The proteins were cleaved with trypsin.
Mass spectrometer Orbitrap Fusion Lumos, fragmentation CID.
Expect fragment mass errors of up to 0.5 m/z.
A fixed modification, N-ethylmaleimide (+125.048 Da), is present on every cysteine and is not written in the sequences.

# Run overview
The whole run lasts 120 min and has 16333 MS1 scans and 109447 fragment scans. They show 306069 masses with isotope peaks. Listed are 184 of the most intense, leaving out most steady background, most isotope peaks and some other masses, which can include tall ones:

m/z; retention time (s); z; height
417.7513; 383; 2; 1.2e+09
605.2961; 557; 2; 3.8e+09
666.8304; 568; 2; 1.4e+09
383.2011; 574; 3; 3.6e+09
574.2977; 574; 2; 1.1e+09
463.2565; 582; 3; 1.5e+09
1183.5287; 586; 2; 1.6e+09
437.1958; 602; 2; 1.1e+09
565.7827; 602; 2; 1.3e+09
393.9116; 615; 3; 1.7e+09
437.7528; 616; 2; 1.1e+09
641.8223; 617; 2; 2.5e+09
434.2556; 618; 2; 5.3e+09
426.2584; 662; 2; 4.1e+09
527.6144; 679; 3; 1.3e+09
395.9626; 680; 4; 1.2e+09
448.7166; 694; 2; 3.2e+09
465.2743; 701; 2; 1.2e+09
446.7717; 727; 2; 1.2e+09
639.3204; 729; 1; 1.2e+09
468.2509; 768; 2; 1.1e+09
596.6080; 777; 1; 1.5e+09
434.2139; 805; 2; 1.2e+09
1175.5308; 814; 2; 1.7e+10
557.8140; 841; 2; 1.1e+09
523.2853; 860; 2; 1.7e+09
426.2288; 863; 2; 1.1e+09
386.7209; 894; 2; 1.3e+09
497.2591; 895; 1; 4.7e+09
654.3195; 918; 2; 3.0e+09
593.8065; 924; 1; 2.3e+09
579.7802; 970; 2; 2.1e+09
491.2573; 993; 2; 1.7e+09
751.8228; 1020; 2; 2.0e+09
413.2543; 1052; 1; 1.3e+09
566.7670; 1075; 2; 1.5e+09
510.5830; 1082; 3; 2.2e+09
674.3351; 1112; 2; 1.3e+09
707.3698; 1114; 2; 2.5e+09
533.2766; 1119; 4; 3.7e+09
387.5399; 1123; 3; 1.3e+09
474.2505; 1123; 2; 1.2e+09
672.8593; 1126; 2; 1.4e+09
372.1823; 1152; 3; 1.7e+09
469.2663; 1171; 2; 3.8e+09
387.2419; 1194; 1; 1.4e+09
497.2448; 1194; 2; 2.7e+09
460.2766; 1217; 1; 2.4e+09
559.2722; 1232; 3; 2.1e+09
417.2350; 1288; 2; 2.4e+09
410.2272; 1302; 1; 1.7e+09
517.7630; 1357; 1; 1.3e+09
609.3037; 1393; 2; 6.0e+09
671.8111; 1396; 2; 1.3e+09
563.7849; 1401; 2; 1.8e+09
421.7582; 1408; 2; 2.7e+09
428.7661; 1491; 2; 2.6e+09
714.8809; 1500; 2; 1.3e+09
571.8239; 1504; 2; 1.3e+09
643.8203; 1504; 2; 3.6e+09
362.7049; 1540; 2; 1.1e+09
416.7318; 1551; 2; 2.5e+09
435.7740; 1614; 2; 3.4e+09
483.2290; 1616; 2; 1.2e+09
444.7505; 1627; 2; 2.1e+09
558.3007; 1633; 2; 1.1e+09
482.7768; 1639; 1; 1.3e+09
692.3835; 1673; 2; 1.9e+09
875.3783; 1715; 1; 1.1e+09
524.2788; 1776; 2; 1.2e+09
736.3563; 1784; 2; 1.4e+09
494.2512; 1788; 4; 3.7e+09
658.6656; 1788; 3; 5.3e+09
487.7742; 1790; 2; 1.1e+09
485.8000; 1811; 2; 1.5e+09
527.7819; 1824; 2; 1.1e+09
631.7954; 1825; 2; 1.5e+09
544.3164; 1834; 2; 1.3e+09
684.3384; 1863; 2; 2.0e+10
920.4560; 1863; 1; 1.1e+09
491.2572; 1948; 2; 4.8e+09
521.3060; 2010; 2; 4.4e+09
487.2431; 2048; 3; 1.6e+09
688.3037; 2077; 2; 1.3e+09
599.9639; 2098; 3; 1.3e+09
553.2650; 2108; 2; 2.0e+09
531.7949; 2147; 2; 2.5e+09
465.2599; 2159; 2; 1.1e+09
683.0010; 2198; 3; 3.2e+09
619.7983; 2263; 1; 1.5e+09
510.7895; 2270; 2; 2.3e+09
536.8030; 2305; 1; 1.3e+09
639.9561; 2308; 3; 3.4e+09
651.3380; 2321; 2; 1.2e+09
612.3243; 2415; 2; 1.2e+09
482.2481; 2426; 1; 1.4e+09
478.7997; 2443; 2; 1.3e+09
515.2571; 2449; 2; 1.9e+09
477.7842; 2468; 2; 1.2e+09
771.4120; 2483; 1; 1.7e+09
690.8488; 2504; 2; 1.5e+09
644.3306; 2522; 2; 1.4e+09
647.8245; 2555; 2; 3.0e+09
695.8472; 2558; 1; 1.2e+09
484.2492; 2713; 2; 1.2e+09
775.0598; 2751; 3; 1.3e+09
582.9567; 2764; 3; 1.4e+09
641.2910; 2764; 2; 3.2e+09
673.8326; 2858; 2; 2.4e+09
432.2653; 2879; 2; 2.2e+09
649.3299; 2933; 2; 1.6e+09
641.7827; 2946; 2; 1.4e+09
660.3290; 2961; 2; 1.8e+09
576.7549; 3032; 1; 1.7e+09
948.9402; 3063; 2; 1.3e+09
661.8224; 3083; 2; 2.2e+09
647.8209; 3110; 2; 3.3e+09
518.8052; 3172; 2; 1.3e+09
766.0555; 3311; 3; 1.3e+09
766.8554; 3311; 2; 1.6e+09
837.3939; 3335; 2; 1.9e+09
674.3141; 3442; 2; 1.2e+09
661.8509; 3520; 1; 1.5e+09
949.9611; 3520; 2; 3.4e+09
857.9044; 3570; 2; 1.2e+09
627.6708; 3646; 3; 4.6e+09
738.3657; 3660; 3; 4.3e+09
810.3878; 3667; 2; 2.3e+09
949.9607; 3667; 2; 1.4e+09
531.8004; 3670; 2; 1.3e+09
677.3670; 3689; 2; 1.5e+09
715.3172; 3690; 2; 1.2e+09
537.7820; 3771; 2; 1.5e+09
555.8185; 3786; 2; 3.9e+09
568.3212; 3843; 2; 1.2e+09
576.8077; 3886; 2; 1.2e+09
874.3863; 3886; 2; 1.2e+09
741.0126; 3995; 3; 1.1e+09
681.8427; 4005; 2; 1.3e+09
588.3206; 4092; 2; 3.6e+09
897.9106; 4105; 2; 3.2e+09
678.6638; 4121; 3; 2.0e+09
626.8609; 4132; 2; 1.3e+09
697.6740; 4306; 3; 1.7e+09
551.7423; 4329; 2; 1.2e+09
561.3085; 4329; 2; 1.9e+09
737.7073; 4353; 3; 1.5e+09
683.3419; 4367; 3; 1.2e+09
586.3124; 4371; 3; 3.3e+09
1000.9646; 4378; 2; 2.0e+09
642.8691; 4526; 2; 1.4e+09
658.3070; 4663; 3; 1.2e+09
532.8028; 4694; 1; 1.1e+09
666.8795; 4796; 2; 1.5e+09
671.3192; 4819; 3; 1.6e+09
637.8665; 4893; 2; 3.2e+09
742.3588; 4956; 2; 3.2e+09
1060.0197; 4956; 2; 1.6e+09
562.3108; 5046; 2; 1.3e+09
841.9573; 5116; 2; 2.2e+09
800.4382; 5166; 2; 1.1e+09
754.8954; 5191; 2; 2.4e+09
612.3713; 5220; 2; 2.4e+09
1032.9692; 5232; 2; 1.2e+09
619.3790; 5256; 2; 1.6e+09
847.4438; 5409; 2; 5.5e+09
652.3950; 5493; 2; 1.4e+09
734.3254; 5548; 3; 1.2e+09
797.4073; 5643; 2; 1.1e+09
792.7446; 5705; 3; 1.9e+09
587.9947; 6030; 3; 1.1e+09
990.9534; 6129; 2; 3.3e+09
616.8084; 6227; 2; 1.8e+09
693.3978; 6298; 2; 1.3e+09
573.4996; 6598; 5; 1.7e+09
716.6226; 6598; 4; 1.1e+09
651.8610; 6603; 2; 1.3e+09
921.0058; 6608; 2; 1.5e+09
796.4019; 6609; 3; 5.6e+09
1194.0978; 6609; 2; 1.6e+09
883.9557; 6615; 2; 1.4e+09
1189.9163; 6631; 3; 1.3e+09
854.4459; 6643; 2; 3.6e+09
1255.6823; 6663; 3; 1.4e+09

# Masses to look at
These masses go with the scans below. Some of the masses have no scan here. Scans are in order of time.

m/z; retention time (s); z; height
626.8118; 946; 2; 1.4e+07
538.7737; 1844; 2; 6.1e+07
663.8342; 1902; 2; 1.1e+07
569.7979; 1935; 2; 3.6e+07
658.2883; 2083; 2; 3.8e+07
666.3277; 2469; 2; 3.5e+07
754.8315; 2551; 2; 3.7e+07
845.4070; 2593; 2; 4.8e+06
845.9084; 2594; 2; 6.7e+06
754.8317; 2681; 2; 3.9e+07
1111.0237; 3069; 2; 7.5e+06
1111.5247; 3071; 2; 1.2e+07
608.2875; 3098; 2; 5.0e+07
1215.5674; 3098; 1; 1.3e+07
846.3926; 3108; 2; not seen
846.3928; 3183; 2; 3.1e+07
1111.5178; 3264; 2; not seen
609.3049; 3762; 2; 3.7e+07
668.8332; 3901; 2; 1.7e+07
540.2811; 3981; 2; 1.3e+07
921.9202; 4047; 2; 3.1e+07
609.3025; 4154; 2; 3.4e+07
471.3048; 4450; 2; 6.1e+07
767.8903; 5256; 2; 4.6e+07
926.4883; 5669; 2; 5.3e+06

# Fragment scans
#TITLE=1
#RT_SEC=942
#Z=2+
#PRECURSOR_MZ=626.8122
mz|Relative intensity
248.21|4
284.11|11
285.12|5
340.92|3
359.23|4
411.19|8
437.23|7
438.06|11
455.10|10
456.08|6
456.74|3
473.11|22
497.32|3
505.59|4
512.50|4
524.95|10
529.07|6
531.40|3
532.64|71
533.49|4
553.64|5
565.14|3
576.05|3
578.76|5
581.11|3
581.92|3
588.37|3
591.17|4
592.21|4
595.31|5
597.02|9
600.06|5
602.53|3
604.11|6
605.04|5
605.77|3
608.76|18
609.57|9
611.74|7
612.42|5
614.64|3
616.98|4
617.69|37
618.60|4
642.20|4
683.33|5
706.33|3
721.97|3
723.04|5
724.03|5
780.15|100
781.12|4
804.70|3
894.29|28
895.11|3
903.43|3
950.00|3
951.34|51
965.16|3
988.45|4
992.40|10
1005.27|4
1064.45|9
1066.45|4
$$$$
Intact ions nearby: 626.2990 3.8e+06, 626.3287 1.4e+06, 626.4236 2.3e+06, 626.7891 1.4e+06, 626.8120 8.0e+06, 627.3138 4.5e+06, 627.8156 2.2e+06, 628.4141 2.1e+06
Proposed peptides:
* STIGNPASNYTK [confident, 99%]
Interpreted peaks: 411.19 -> y3 | 780.15 -> y7 | 894.29 -> y8 | 951.34 -> y9 | 1064.45 -> y10 | 532.64 -> y10(2+) | 473.11 -> b5 | 1005.27 -> b10 | 284.11 -> b3-H2O | 455.10 -> b5-H2O | 617.69 -> p-H2O(2+) | 781.12 -> y7 13C | 895.11 -> y8 13C

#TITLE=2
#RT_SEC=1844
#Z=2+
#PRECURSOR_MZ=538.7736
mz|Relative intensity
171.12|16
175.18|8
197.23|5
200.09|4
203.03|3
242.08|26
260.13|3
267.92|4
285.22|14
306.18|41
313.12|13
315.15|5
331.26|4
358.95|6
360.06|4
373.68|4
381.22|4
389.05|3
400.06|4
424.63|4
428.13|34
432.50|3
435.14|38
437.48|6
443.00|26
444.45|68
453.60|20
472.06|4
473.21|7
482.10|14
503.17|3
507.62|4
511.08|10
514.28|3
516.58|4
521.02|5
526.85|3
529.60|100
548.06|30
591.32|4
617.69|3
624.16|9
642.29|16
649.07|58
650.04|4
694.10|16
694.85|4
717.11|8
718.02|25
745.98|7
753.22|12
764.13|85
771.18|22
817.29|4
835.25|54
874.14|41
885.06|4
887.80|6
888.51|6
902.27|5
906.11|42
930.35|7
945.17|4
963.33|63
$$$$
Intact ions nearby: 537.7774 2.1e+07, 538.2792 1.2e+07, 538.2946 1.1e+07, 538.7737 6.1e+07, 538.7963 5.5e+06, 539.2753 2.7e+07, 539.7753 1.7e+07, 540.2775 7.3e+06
Proposed peptides:
* IGAADTLEMR [confident, 99%]
Interpreted peaks: 175.18 -> y1 | 306.18 -> y2 | 435.14 -> y3 | 548.06 -> y4 | 649.07 -> y5 | 764.13 -> y6 | 835.25 -> y7 | 906.11 -> y8 | 453.60 -> y8(2+) | 963.33 -> y9 | 482.10 -> y9(2+) | 171.12 -> b2 | 242.08 -> b3 | 313.12 -> b4 | 428.13 -> b5 | 642.29 -> b7 | 771.18 -> b8 | 902.27 -> b9 | 817.29 -> y7-H2O | 511.08 -> b6-H2O | 624.16 -> b7-H2O | 753.22 -> b8-H2O | 285.22 -> a4 | 529.60 -> p-H2O(2+) | 650.04 -> y5 13C

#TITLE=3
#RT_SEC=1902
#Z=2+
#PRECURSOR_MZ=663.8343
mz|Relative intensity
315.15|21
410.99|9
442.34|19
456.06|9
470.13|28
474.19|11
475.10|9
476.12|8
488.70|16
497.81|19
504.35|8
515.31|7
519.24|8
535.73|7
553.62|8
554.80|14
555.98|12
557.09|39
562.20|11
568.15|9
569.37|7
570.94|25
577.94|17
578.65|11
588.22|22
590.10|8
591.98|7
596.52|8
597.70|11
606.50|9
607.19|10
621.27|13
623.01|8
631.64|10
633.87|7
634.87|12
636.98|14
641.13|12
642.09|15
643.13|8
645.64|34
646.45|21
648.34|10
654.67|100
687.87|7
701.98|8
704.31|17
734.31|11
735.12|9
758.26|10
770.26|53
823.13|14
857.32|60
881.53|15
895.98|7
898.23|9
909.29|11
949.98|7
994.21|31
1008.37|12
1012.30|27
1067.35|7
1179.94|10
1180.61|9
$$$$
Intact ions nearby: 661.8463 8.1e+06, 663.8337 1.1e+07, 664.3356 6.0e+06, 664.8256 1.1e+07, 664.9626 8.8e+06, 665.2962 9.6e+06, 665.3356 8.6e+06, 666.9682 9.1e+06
Proposed peptides:
* GGAFHSPLMNPAK [confident, 99%]
Interpreted peaks: 315.15 -> y3 | 770.26 -> y7 | 857.32 -> y8 | 994.21 -> y9 | 470.13 -> b5 | 557.09 -> b6 | 898.23 -> b9 | 1012.30 -> b10 | 654.67 -> p-H2O(2+)

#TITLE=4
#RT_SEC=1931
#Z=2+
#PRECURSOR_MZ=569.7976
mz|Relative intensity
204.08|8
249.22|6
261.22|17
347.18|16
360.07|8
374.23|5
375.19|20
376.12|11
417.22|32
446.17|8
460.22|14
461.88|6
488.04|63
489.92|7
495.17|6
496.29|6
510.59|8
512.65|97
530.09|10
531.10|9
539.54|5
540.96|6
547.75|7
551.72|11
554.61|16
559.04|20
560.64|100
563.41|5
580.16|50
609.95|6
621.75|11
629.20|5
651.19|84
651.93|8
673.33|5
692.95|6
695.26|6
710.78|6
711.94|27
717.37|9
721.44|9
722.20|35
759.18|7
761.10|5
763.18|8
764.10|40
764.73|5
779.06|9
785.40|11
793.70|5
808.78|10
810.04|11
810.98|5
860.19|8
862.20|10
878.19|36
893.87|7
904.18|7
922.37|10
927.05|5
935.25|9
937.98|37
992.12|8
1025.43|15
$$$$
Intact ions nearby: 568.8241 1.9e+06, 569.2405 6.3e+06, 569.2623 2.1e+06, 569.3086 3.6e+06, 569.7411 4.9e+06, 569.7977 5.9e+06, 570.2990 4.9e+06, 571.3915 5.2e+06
Proposed peptides:
* GGPYLAYGVGGK [confident, 99%]
Interpreted peaks: 204.08 -> y2 | 261.22 -> y3 | 360.07 -> y4 | 417.22 -> y5 | 580.16 -> y6 | 651.19 -> y7 | 764.10 -> y8 | 512.65 -> y10(2+) | 375.19 -> b4 | 488.04 -> b5 | 559.04 -> b6 | 722.20 -> b7 | 779.06 -> b8 | 878.19 -> b9 | 935.25 -> b10 | 761.10 -> b8-H2O | 860.19 -> b9-H2O | 347.18 -> a4 | 460.22 -> a5 | 560.64 -> p-H2O(2+)

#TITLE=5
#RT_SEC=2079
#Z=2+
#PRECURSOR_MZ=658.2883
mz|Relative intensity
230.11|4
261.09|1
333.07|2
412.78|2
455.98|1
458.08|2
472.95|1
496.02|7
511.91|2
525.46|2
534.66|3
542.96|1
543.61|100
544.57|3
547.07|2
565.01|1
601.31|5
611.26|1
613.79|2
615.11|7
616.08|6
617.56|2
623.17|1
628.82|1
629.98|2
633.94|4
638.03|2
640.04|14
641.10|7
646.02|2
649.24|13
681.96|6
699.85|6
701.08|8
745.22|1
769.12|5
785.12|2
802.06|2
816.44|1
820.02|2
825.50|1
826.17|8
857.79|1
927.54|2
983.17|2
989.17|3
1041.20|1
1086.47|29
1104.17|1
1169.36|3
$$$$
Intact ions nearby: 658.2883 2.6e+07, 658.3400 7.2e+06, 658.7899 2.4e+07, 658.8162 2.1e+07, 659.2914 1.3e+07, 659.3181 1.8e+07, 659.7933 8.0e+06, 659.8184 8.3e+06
Proposed peptides:
* NDPYGSWYTGR [confident, 99%]
Interpreted peaks: 496.02 -> y4 | 681.96 -> y5 | 769.12 -> y6 | 826.17 -> y7 | 989.17 -> y8 | 1086.47 -> y9 | 543.61 -> y9(2+) | 601.31 -> y10(2+) | 547.07 -> b5 | 633.94 -> b6 | 820.02 -> b7 | 983.17 -> b8 | 534.66 -> y9-H2O(2+) | 649.24 -> p-H2O(2+)

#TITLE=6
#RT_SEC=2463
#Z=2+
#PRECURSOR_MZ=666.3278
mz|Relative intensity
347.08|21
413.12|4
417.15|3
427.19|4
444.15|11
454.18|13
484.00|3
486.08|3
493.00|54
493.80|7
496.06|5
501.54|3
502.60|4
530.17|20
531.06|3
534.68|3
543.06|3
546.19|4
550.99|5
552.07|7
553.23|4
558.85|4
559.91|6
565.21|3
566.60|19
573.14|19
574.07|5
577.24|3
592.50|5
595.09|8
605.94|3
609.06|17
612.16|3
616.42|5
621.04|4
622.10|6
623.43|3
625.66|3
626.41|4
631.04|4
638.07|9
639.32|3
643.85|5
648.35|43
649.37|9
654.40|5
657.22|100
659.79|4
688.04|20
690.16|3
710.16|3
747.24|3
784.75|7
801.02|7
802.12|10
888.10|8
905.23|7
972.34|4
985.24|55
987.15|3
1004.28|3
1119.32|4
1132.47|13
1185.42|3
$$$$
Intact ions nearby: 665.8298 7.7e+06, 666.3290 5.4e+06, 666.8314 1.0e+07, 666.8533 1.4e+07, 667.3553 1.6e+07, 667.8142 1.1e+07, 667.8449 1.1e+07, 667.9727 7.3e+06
Proposed peptides:
* QAFPSIDEPEAK [confident, 99%]
Interpreted peaks: 573.14 -> y5 | 688.04 -> y6 | 493.00 -> y9(2+) | 1132.47 -> y10 | 566.60 -> y10(2+) | 347.08 -> y3 or b3 | 444.15 -> y4 or b4 | 888.10 -> b8 or y8 | 985.24 -> y9 or b9 | 657.22 -> p-H2O(2+) | 574.07 -> y5 13C

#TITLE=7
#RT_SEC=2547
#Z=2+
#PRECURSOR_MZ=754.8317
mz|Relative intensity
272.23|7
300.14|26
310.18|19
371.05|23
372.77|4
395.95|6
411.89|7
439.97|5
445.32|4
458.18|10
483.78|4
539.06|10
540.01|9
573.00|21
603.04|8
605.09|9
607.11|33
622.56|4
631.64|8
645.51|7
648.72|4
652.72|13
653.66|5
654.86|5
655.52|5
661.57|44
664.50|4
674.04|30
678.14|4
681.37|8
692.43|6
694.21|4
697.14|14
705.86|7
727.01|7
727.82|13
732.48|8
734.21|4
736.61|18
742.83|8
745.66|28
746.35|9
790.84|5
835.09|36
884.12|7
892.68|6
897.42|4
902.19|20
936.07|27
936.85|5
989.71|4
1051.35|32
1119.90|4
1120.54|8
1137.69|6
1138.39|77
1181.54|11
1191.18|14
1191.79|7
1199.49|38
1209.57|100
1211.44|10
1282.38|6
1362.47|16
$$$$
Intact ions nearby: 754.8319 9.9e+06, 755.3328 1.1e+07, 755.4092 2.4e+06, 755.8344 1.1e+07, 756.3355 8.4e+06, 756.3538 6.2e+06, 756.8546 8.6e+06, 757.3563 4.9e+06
Proposed peptides:
* DAIASDTCPAEYK [confident, 99%]
Interpreted peaks: 310.18 -> y2 | 607.11 -> y5 | 835.09 -> y6 | 1051.35 -> y8 | 1138.39 -> y9 | 1209.57 -> y10 | 605.09 -> y10(2+) | 661.57 -> y11(2+) | 697.14 -> y12(2+) | 300.14 -> b3 | 371.05 -> b4 | 458.18 -> b5 | 573.00 -> b6 | 674.04 -> b7 | 902.19 -> b8 | 1199.49 -> b11 | 1362.47 -> b12 | 652.72 -> y11-H2O(2+) | 439.97 -> b5-H2O | 884.12 -> b8-H2O | 1181.54 -> b11-H2O | 272.23 -> a3 | 745.66 -> p-H2O(2+)

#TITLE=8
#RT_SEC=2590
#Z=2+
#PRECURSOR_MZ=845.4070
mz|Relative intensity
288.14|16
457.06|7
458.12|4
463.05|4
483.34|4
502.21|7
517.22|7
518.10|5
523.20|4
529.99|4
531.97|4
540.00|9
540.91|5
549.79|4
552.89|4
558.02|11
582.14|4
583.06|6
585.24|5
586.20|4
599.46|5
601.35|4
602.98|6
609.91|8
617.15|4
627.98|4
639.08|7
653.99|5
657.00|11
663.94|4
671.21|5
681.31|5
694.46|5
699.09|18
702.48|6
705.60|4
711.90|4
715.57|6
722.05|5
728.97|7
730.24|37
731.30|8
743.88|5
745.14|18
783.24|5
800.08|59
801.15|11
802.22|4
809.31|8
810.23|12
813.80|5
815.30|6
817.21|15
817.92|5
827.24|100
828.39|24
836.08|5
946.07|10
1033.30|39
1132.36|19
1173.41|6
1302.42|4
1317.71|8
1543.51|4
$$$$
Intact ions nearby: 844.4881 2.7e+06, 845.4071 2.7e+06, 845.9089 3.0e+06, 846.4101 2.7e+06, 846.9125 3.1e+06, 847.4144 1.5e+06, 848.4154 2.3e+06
Proposed peptides:
* AETAGQVSENWEQLK [confident, 99%]
Interpreted peaks: 817.21 -> y6 | 946.07 -> y7 | 1033.30 -> y8 | 1132.36 -> y9 | 745.14 -> y13(2+) | 810.23 -> y14(2+) | 558.02 -> b6 | 657.00 -> b7 | 1173.41 -> b11 | 1302.42 -> b12 | 1543.51 -> b14 | 800.08 -> y6-NH3 | 540.00 -> b6-H2O | 639.08 -> b7-H2O | 529.99 -> a6 | 801.15 -> y6-NH3 13C

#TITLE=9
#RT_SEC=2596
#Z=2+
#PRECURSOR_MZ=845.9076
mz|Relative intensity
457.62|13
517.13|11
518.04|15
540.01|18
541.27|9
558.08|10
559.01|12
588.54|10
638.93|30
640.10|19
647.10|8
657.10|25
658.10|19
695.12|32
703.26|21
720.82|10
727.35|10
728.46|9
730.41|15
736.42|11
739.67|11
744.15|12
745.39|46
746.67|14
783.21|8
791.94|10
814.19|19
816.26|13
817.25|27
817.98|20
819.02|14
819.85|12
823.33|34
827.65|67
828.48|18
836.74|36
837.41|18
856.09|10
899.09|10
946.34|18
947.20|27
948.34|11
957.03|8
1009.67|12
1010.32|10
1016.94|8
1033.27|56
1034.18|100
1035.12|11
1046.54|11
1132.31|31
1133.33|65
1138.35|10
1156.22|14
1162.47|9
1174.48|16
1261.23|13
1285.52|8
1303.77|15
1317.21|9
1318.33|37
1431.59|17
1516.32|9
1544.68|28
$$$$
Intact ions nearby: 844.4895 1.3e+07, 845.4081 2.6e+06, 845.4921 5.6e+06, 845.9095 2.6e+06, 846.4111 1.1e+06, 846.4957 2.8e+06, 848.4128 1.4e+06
Proposed peptides:
* AETAGQVSENWEQLK at M+1 [possible, 50%]
* AETAGQVSEN(+0.98)WEQLK [possible, 45%]
* AETAGQ(+0.98)VSENWEQLK [unlikely, 5%]
Interpreted peaks under the best match: 517.13 -> y4 | 703.26 -> y5 | 817.25 -> y6 | 946.34 -> y7 | 1033.27 -> y8 | 1132.31 -> y9 | 695.12 -> y12(2+) | 745.39 -> y13(2+) | 558.08 -> b6 | 657.10 -> b7 | 744.15 -> b8 | 540.01 -> b6-H2O

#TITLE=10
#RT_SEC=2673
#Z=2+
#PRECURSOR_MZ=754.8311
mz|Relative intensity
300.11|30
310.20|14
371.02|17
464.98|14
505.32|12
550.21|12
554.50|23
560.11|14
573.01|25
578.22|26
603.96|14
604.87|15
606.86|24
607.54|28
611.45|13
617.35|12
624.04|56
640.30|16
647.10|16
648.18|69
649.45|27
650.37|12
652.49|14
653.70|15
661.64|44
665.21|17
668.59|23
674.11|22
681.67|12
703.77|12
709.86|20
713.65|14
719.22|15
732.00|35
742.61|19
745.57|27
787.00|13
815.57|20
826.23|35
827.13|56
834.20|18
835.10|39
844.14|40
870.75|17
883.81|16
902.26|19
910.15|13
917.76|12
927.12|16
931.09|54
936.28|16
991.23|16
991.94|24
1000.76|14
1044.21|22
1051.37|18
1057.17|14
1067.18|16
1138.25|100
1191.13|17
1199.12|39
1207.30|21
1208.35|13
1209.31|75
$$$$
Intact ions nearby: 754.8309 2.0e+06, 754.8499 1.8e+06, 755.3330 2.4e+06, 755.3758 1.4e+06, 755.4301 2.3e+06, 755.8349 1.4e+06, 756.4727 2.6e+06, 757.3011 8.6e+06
Same precursor as scan 7, but 2 min later. Recurring here: scan 7's b8, b11, y2, y6, y8, y9, y10 and y11(2+).
Proposed peptides:
* DAIASDTCPAEYK [confident, 99%]
Interpreted peaks: 310.20 -> y2 | 835.10 -> y6 | 936.28 -> y7 | 1051.37 -> y8 | 1138.25 -> y9 | 1209.31 -> y10 | 661.64 -> y11(2+) | 300.11 -> b3 | 371.02 -> b4 | 573.01 -> b6 | 674.11 -> b7 | 902.26 -> b8 | 1199.12 -> b11 | 745.57 -> p-H2O(2+)

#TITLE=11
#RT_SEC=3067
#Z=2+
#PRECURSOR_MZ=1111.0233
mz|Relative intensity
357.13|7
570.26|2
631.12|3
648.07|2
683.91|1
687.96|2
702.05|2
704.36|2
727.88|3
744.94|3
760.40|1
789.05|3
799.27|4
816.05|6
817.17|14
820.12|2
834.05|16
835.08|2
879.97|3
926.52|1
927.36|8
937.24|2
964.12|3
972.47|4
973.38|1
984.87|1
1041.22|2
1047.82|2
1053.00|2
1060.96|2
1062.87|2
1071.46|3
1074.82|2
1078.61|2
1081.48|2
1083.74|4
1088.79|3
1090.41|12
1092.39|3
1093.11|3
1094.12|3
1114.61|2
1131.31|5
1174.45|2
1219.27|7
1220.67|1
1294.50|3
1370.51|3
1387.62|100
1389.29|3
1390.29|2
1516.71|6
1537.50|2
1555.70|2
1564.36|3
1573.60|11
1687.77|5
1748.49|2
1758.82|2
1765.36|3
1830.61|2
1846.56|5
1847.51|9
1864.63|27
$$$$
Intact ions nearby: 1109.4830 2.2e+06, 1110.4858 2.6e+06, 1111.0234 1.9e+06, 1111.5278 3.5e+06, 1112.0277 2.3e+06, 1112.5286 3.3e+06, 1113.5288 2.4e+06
Proposed peptides:
* IYADANGEPAEYNENNVPLK [confident, 99%]
Interpreted peaks: 357.13 -> y3 | 570.26 -> y5 | 927.36 -> y8 | 1090.41 -> y9 | 1387.62 -> y12 | 1516.71 -> y13 | 1573.60 -> y14 | 1687.77 -> y15 | 879.97 -> y16(2+) | 834.05 -> b8 | 1131.31 -> b11 | 1294.50 -> b12 | 1537.50 -> b14 | 1864.63 -> b17 | 1370.51 -> y12-NH3 | 631.12 -> b6-NH3 | 816.05 -> b8-H2O | 817.17 -> b8-NH3 | 1846.56 -> b17-H2O | 1847.51 -> b17-NH3 | 835.08 -> b8 13C

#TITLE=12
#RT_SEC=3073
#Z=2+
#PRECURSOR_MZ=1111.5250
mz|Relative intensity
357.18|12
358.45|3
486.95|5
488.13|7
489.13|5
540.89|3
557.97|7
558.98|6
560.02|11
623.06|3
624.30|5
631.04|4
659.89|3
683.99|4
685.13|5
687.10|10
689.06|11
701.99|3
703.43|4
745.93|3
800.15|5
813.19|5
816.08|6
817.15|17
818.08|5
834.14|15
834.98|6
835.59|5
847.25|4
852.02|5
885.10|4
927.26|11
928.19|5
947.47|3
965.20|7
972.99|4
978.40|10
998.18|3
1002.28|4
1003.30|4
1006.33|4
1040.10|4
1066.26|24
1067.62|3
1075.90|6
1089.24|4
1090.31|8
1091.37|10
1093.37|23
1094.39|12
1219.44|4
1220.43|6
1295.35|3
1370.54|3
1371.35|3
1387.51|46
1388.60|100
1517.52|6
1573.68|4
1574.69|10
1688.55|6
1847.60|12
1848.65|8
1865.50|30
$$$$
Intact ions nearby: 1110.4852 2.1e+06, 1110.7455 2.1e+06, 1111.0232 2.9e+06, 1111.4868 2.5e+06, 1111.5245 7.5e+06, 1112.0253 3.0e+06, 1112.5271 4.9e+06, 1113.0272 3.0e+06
Proposed peptides:
* IYADANGEPAEYNENNVPLK at M+1 [unlikely, 30%]
* IYADANGEPAEYN(+0.98)ENNVPLK [unlikely, 25%]
* IYADAN(+0.98)GEPAEYNENNVPLK [unlikely, 20%]
* IYADANGEPAEYNEN(+0.98)NVPLK [unlikely, 10%]
* something unlisted [unlikely, 15%]
Interpreted peaks under the best match: 357.18 -> y3 | 813.19 -> y7 | 927.26 -> y8 | 1090.31 -> y9 | 1219.44 -> y10 | 1387.51 -> y12 | 1573.68 -> y14 | 972.99 -> y18(2+) | 834.14 -> b8 | 1002.28 -> b10 | 1370.54 -> y12-NH3 | 685.13 -> y12-H2O(2+) | 631.04 -> b6-NH3 | 687.10 -> b7-H2O | 816.08 -> b8-H2O | 817.15 -> b8-NH3 | 1847.60 -> b17-NH3 | 818.08 -> b8-NH3 13C | 834.98 -> b8 13C | 928.19 -> y8 13C | 1371.35 -> y12-NH3 13C | 1848.65 -> b17-NH3 13C

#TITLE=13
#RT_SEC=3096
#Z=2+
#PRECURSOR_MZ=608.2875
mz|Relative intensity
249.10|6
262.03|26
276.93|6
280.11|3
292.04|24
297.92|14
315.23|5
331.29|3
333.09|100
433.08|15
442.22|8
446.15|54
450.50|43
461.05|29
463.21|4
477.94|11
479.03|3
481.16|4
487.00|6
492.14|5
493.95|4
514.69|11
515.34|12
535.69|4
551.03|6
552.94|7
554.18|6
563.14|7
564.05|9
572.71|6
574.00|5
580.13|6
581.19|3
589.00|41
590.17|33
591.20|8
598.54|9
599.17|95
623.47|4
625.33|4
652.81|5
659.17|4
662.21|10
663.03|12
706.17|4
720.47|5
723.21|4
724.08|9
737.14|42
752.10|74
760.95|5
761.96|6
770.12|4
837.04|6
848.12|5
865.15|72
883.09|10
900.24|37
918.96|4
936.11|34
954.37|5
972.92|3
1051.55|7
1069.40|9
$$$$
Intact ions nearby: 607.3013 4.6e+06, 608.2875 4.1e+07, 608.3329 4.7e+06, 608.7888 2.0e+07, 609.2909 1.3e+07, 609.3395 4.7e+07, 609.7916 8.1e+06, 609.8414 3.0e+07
Proposed peptides:
* EWYQYIADK [probable, 90%]
Interpreted peaks: 262.03 -> y2 | 333.09 -> y3 | 446.15 -> y4 | 737.14 -> y6 | 900.24 -> y7 | 450.50 -> y7(2+) | 770.12 -> b5 | 883.09 -> b6 | 954.37 -> b7 | 1069.40 -> b8 | 297.92 -> b2-H2O | 461.05 -> b3-H2O | 752.10 -> b5-H2O | 599.17 -> p-H2O(2+)

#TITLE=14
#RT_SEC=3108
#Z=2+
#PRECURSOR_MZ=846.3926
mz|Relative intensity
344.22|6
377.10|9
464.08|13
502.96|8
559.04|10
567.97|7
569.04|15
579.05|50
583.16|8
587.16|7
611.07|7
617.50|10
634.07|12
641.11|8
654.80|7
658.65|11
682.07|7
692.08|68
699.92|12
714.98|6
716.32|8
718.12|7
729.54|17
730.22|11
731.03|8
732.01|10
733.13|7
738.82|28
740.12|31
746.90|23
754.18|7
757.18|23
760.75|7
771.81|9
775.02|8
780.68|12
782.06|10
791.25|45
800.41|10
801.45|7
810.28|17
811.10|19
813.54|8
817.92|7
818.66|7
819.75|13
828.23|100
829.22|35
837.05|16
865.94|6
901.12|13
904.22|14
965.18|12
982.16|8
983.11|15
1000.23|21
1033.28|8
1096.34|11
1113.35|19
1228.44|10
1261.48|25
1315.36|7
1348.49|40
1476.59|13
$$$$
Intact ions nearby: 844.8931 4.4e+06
Proposed peptides:
* TNQSCELVIDSTEK [confident, 99%]
Interpreted peaks: 377.10 -> y3 | 464.08 -> y4 | 579.05 -> y5 | 692.08 -> y6 | 791.25 -> y7 | 904.22 -> y8 | 1033.28 -> y9 | 1261.48 -> y10 | 1348.49 -> y11 | 1476.59 -> y12 | 738.82 -> y12(2+) | 901.12 -> b7 | 1000.23 -> b8 | 1113.35 -> b9 | 1228.44 -> b10 | 1315.36 -> b11 | 641.11 -> b5-H2O | 1096.34 -> b9-NH3 | 837.05 -> p-H2O(2+)

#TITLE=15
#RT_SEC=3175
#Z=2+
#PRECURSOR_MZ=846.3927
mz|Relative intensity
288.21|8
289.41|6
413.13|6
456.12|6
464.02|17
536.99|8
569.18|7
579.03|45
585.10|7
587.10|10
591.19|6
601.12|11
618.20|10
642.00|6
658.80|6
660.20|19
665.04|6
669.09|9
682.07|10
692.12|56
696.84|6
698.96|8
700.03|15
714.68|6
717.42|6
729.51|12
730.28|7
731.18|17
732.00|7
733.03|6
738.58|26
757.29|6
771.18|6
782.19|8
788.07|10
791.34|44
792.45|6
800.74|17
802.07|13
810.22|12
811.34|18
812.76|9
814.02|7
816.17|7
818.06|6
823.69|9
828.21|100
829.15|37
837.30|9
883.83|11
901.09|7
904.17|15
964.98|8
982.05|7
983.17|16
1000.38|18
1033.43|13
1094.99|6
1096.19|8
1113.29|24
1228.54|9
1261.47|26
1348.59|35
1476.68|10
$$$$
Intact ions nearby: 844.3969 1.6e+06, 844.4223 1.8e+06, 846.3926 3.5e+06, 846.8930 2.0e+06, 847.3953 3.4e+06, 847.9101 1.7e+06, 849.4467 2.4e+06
Same precursor as scan 14. The peaks in common include that scan's y6, y7, y8, y9, y10, y11, y12 and y12(2+).
Proposed peptides:
* TNQSCELVIDSTEK [confident, 99%]
Interpreted peaks: 464.02 -> y4 | 579.03 -> y5 | 692.12 -> y6 | 791.34 -> y7 | 904.17 -> y8 | 1033.43 -> y9 | 1261.47 -> y10 | 1348.59 -> y11 | 1476.68 -> y12 | 738.58 -> y12(2+) | 788.07 -> b6 | 901.09 -> b7 | 1000.38 -> b8 | 1113.29 -> b9 | 1228.54 -> b10 | 413.13 -> b4-H2O | 642.00 -> b5-NH3 | 771.18 -> b6-NH3 | 983.17 -> b8-NH3 | 837.30 -> p-H2O(2+) | 792.45 -> y7 13C

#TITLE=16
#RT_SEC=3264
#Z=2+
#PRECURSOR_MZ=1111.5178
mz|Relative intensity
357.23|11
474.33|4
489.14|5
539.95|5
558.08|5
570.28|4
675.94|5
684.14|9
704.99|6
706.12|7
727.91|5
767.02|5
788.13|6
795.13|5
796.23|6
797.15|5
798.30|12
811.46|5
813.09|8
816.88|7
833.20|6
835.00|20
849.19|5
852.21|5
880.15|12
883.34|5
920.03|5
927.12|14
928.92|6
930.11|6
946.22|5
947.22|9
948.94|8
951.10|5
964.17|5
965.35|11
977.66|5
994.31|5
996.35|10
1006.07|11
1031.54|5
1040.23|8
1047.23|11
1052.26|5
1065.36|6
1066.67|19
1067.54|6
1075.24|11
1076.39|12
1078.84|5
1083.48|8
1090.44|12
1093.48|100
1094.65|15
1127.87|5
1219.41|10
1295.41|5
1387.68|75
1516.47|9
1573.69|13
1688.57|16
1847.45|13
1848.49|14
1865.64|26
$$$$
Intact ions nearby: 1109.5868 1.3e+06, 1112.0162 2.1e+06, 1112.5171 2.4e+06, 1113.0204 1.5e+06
Against scan 11, the neutral mass is about 0.99 Da heavier. Shared peaks include scan 11's y3, y5, y8, y9, y12, y13, y14 and y16(2+).
Proposed peptides:
* IYADAN(+0.98)GEPAEYNENNVPLK [probable, 95%]
Interpreted peaks: 357.23 -> y3 | 570.28 -> y5 | 684.14 -> y6 | 813.09 -> y7 | 927.12 -> y8 | 1090.44 -> y9 | 1219.41 -> y10 | 1387.68 -> y12 | 1516.47 -> y13 | 1573.69 -> y14 | 1688.57 -> y15 | 880.15 -> y16(2+) | 706.12 -> b7 | 835.00 -> b8 | 1295.41 -> b12 | 1865.64 -> b17 | 795.13 -> y7-H2O | 796.23 -> y7-NH3 | 928.92 -> y17-H2O(2+) | 1847.45 -> b17-H2O | 1848.49 -> b17-H2O 13C

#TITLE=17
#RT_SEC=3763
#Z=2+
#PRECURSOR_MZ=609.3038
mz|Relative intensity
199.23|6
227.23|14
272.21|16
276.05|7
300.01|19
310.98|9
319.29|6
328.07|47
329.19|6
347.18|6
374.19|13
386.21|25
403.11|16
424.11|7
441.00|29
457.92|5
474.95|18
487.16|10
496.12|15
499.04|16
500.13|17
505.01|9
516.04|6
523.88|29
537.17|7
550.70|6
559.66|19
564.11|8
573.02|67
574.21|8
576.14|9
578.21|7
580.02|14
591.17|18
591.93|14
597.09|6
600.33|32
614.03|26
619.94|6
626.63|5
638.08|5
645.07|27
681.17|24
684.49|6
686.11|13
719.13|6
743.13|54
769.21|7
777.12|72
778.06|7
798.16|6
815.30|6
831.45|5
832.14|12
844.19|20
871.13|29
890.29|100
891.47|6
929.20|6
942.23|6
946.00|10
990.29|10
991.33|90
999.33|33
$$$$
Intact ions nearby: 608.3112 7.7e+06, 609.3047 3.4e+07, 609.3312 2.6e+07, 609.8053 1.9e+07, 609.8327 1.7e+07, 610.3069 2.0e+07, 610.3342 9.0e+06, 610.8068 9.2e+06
Proposed peptides:
* VCLYDLNPR [confident, 99%]
Interpreted peaks: 272.21 -> y2 | 386.21 -> y3 | 499.04 -> y4 | 614.03 -> y5 | 777.12 -> y6 | 890.29 -> y7 | 559.66 -> y8(2+) | 328.07 -> b2 | 441.00 -> b3 | 719.13 -> b5 | 832.14 -> b6 | 597.09 -> y5-NH3 | 929.20 -> b7-NH3 | 300.01 -> a2 | 576.14 -> a4 | 600.33 -> p-H2O(2+) | 778.06 -> y6 13C | 891.47 -> y7 13C

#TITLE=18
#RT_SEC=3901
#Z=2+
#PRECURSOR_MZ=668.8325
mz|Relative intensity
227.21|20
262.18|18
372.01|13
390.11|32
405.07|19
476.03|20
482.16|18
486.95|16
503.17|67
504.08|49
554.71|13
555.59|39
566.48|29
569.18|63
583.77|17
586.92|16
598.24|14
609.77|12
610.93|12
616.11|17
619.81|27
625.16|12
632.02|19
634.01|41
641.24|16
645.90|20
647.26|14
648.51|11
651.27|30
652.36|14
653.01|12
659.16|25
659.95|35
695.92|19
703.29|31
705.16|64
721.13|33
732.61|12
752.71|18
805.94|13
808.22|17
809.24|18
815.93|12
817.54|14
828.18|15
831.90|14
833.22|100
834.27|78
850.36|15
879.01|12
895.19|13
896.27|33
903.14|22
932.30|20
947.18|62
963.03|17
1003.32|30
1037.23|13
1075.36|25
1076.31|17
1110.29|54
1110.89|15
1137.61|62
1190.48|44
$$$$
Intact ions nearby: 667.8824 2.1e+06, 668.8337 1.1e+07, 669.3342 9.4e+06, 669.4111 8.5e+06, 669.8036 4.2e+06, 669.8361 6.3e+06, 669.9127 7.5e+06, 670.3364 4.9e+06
Proposed peptides:
* LIFELTDENDK [confident, 99%]
Interpreted peaks: 721.13 -> y6 | 834.27 -> y7 | 482.16 -> y8(2+) | 1110.29 -> y9 | 555.59 -> y9(2+) | 503.17 -> b4 | 616.11 -> b5 | 1075.36 -> b9 | 1190.48 -> b10 | 598.24 -> b5-H2O | 659.95 -> p-H2O(2+) | 1076.31 -> b9 13C

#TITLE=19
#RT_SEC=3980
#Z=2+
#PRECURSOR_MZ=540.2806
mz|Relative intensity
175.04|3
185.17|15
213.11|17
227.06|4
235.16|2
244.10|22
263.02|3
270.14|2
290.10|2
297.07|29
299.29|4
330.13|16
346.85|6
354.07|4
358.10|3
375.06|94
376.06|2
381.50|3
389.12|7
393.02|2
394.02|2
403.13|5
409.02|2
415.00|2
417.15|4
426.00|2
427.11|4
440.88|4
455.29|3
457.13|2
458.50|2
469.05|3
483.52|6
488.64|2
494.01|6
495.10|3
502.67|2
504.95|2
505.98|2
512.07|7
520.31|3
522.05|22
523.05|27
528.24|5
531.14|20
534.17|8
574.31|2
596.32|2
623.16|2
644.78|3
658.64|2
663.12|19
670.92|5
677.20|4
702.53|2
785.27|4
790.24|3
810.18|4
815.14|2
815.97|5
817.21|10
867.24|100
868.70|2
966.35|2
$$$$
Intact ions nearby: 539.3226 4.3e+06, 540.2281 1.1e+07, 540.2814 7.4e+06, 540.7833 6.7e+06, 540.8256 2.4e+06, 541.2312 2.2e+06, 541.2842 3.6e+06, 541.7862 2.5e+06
Proposed peptides:
* LVGFEMIDR [confident, 99%]
Interpreted peaks: 175.04 -> y1 | 290.10 -> y2 | 403.13 -> y3 | 534.17 -> y4 | 663.12 -> y5 | 867.24 -> y7 | 966.35 -> y8 | 213.11 -> b2 | 270.14 -> b3 | 417.15 -> b4 | 677.20 -> b6 | 790.24 -> b7 | 528.24 -> b5-H2O | 185.17 -> a2 | 389.12 -> a4 | 531.14 -> p-H2O(2+)

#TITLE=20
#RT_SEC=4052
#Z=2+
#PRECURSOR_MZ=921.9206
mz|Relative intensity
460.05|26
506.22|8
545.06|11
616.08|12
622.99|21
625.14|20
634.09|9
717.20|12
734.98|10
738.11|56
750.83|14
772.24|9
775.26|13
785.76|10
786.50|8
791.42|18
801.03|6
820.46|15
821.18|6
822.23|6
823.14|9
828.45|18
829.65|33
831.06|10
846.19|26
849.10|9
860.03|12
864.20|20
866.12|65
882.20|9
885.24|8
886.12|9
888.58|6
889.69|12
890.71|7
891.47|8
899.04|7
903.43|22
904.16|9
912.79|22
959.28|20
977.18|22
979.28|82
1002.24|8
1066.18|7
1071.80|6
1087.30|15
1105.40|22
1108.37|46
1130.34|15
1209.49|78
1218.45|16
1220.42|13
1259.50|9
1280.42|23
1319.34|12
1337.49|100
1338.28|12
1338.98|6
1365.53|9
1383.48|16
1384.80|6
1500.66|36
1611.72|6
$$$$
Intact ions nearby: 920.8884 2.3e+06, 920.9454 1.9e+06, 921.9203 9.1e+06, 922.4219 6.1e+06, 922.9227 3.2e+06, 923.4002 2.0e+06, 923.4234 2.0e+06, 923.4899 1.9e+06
Proposed peptides:
* LASAYGATELQDYCGR [confident, 99%]
Interpreted peaks: 460.05 -> y3 | 622.99 -> y4 | 738.11 -> y5 | 866.12 -> y6 | 979.28 -> y7 | 1108.37 -> y8 | 1209.49 -> y9 | 1280.42 -> y10 | 1337.49 -> y11 | 1500.66 -> y12 | 750.83 -> y12(2+) | 786.50 -> y13(2+) | 829.65 -> y14(2+) | 506.22 -> b5 | 634.09 -> b7 | 864.20 -> b9 | 977.18 -> b10 | 1105.40 -> b11 | 1220.42 -> b12 | 1383.48 -> b13 | 1611.72 -> b14 | 849.10 -> y6-NH3 | 1319.34 -> y11-H2O | 545.06 -> b6-H2O | 616.08 -> b7-H2O | 717.20 -> b8-H2O | 846.19 -> b9-H2O | 959.28 -> b10-H2O | 1087.30 -> b11-H2O | 1365.53 -> b13-H2O | 912.79 -> p-H2O(2+)

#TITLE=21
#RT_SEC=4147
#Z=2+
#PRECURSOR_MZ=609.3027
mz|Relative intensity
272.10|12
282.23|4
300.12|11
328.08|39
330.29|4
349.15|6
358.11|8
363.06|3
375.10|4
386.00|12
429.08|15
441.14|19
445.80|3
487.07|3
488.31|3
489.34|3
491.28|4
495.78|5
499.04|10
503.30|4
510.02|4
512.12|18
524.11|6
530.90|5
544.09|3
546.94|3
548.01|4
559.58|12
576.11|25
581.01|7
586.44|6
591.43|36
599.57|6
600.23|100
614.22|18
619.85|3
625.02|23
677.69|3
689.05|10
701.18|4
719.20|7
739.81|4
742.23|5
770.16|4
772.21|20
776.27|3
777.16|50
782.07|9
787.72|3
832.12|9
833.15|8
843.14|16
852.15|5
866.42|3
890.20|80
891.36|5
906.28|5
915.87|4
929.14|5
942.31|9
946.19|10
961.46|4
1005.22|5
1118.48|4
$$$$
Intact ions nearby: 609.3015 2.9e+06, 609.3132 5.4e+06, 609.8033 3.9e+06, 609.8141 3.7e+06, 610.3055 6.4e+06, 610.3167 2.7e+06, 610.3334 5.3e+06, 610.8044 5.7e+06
The same precursor as scan 17, but 6 min later. Shared peaks include that scan's b6, y2, y3, y4, y5, y6, y7 and y8(2+).
Proposed peptides:
* VCLYDLNPR [confident, 99%]
Interpreted peaks: 272.10 -> y2 | 386.00 -> y3 | 499.04 -> y4 | 614.22 -> y5 | 777.16 -> y6 | 890.20 -> y7 | 1118.48 -> y8 | 559.58 -> y8(2+) | 328.08 -> b2 | 441.14 -> b3 | 719.20 -> b5 | 832.12 -> b6 | 946.19 -> b7 | 701.18 -> b5-H2O | 929.14 -> b7-NH3 | 300.12 -> a2 | 576.11 -> a4 | 600.23 -> p-H2O(2+) | 891.36 -> y7 13C

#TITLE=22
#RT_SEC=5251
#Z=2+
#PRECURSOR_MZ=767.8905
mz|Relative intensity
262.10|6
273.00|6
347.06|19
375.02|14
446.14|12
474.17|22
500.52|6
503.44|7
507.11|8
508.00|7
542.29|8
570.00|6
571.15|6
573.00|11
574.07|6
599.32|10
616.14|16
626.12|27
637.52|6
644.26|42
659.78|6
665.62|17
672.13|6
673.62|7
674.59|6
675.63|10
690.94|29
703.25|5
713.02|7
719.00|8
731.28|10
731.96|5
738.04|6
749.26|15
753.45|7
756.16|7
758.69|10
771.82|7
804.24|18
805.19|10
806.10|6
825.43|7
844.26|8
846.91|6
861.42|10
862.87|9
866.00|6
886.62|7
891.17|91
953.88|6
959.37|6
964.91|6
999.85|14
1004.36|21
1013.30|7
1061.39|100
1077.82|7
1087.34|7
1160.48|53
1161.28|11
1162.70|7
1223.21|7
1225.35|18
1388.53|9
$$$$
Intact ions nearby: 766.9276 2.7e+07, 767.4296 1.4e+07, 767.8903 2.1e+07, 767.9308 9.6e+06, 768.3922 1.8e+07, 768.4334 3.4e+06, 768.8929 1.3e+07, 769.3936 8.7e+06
Proposed peptides:
* GFGIVGISLDENADK [confident, 99%]
Interpreted peaks: 804.24 -> y7 | 891.17 -> y8 | 1004.36 -> y9 | 1061.39 -> y10 | 1160.48 -> y11 | 665.62 -> y13(2+) | 375.02 -> b4 | 474.17 -> b5 | 644.26 -> b7 | 731.28 -> b8 | 844.26 -> b9 | 959.37 -> b10 | 1388.53 -> b14 | 347.06 -> a4 | 703.25 -> a8 | 446.14 -> a5 or y8(2+) | 758.69 -> p-H2O(2+) | 805.19 -> y7 13C

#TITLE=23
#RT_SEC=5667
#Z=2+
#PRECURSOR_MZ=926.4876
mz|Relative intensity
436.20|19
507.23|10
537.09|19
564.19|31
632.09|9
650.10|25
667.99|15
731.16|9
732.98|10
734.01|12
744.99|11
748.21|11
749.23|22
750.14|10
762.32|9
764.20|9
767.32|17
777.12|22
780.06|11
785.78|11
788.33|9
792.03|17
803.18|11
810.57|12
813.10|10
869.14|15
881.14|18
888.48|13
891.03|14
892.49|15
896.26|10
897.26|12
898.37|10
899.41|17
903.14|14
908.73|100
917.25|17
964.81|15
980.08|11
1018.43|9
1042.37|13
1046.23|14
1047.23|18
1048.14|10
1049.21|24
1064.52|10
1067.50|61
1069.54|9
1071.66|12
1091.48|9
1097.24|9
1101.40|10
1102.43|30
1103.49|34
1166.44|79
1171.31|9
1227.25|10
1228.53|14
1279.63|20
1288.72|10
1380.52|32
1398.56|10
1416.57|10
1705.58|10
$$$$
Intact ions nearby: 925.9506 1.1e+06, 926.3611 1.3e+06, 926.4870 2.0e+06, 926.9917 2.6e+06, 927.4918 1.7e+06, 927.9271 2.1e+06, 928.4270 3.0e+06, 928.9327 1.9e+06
Proposed peptides:
* EAGTITIVFQEVGASTTK [confident, 99%]
Interpreted peaks: 436.20 -> y4 | 507.23 -> y5 | 564.19 -> y6 | 1067.50 -> y10 | 1166.44 -> y11 | 1279.63 -> y12 | 1380.52 -> y13 | 1288.72 -> b12 | 1416.57 -> b14 | 1705.58 -> b17 | 767.32 -> b8-H2O | 1042.37 -> b10-H2O | 1398.56 -> b14-H2O | 917.25 -> p-H2O(2+)

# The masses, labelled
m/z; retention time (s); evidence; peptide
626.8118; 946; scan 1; STIGNPASNYTK
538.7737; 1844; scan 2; IGAADTLEMR
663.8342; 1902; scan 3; GGAFHSPLMNPAK
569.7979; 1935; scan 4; GGPYLAYGVGGK
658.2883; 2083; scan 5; NDPYGSWYTGR
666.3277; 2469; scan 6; QAFPSIDEPEAK
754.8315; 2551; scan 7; DAIASDTCPAEYK
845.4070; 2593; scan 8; AETAGQVSENWEQLK
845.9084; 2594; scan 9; AETAGQVSENWEQLK at M+1 (uncertain)
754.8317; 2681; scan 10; DAIASDTCPAEYK
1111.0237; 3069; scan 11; IYADANGEPAEYNENNVPLK
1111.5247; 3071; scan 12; IYADANGEPAEYNENNVPLK at M+1 (uncertain)
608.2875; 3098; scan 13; EWYQYIADK
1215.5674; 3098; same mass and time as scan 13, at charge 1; EWYQYIADK
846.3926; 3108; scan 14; TNQSCELVIDSTEK
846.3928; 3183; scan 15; TNQSCELVIDSTEK
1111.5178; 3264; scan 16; IYADAN(+0.98)GEPAEYNENNVPLK
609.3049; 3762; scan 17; VCLYDLNPR
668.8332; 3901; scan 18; LIFELTDENDK
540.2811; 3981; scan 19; LVGFEMIDR
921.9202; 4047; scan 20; LASAYGATELQDYCGR
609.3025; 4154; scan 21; VCLYDLNPR
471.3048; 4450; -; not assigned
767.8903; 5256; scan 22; GFGIVGISLDENADK
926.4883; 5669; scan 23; EAGTITIVFQEVGASTTK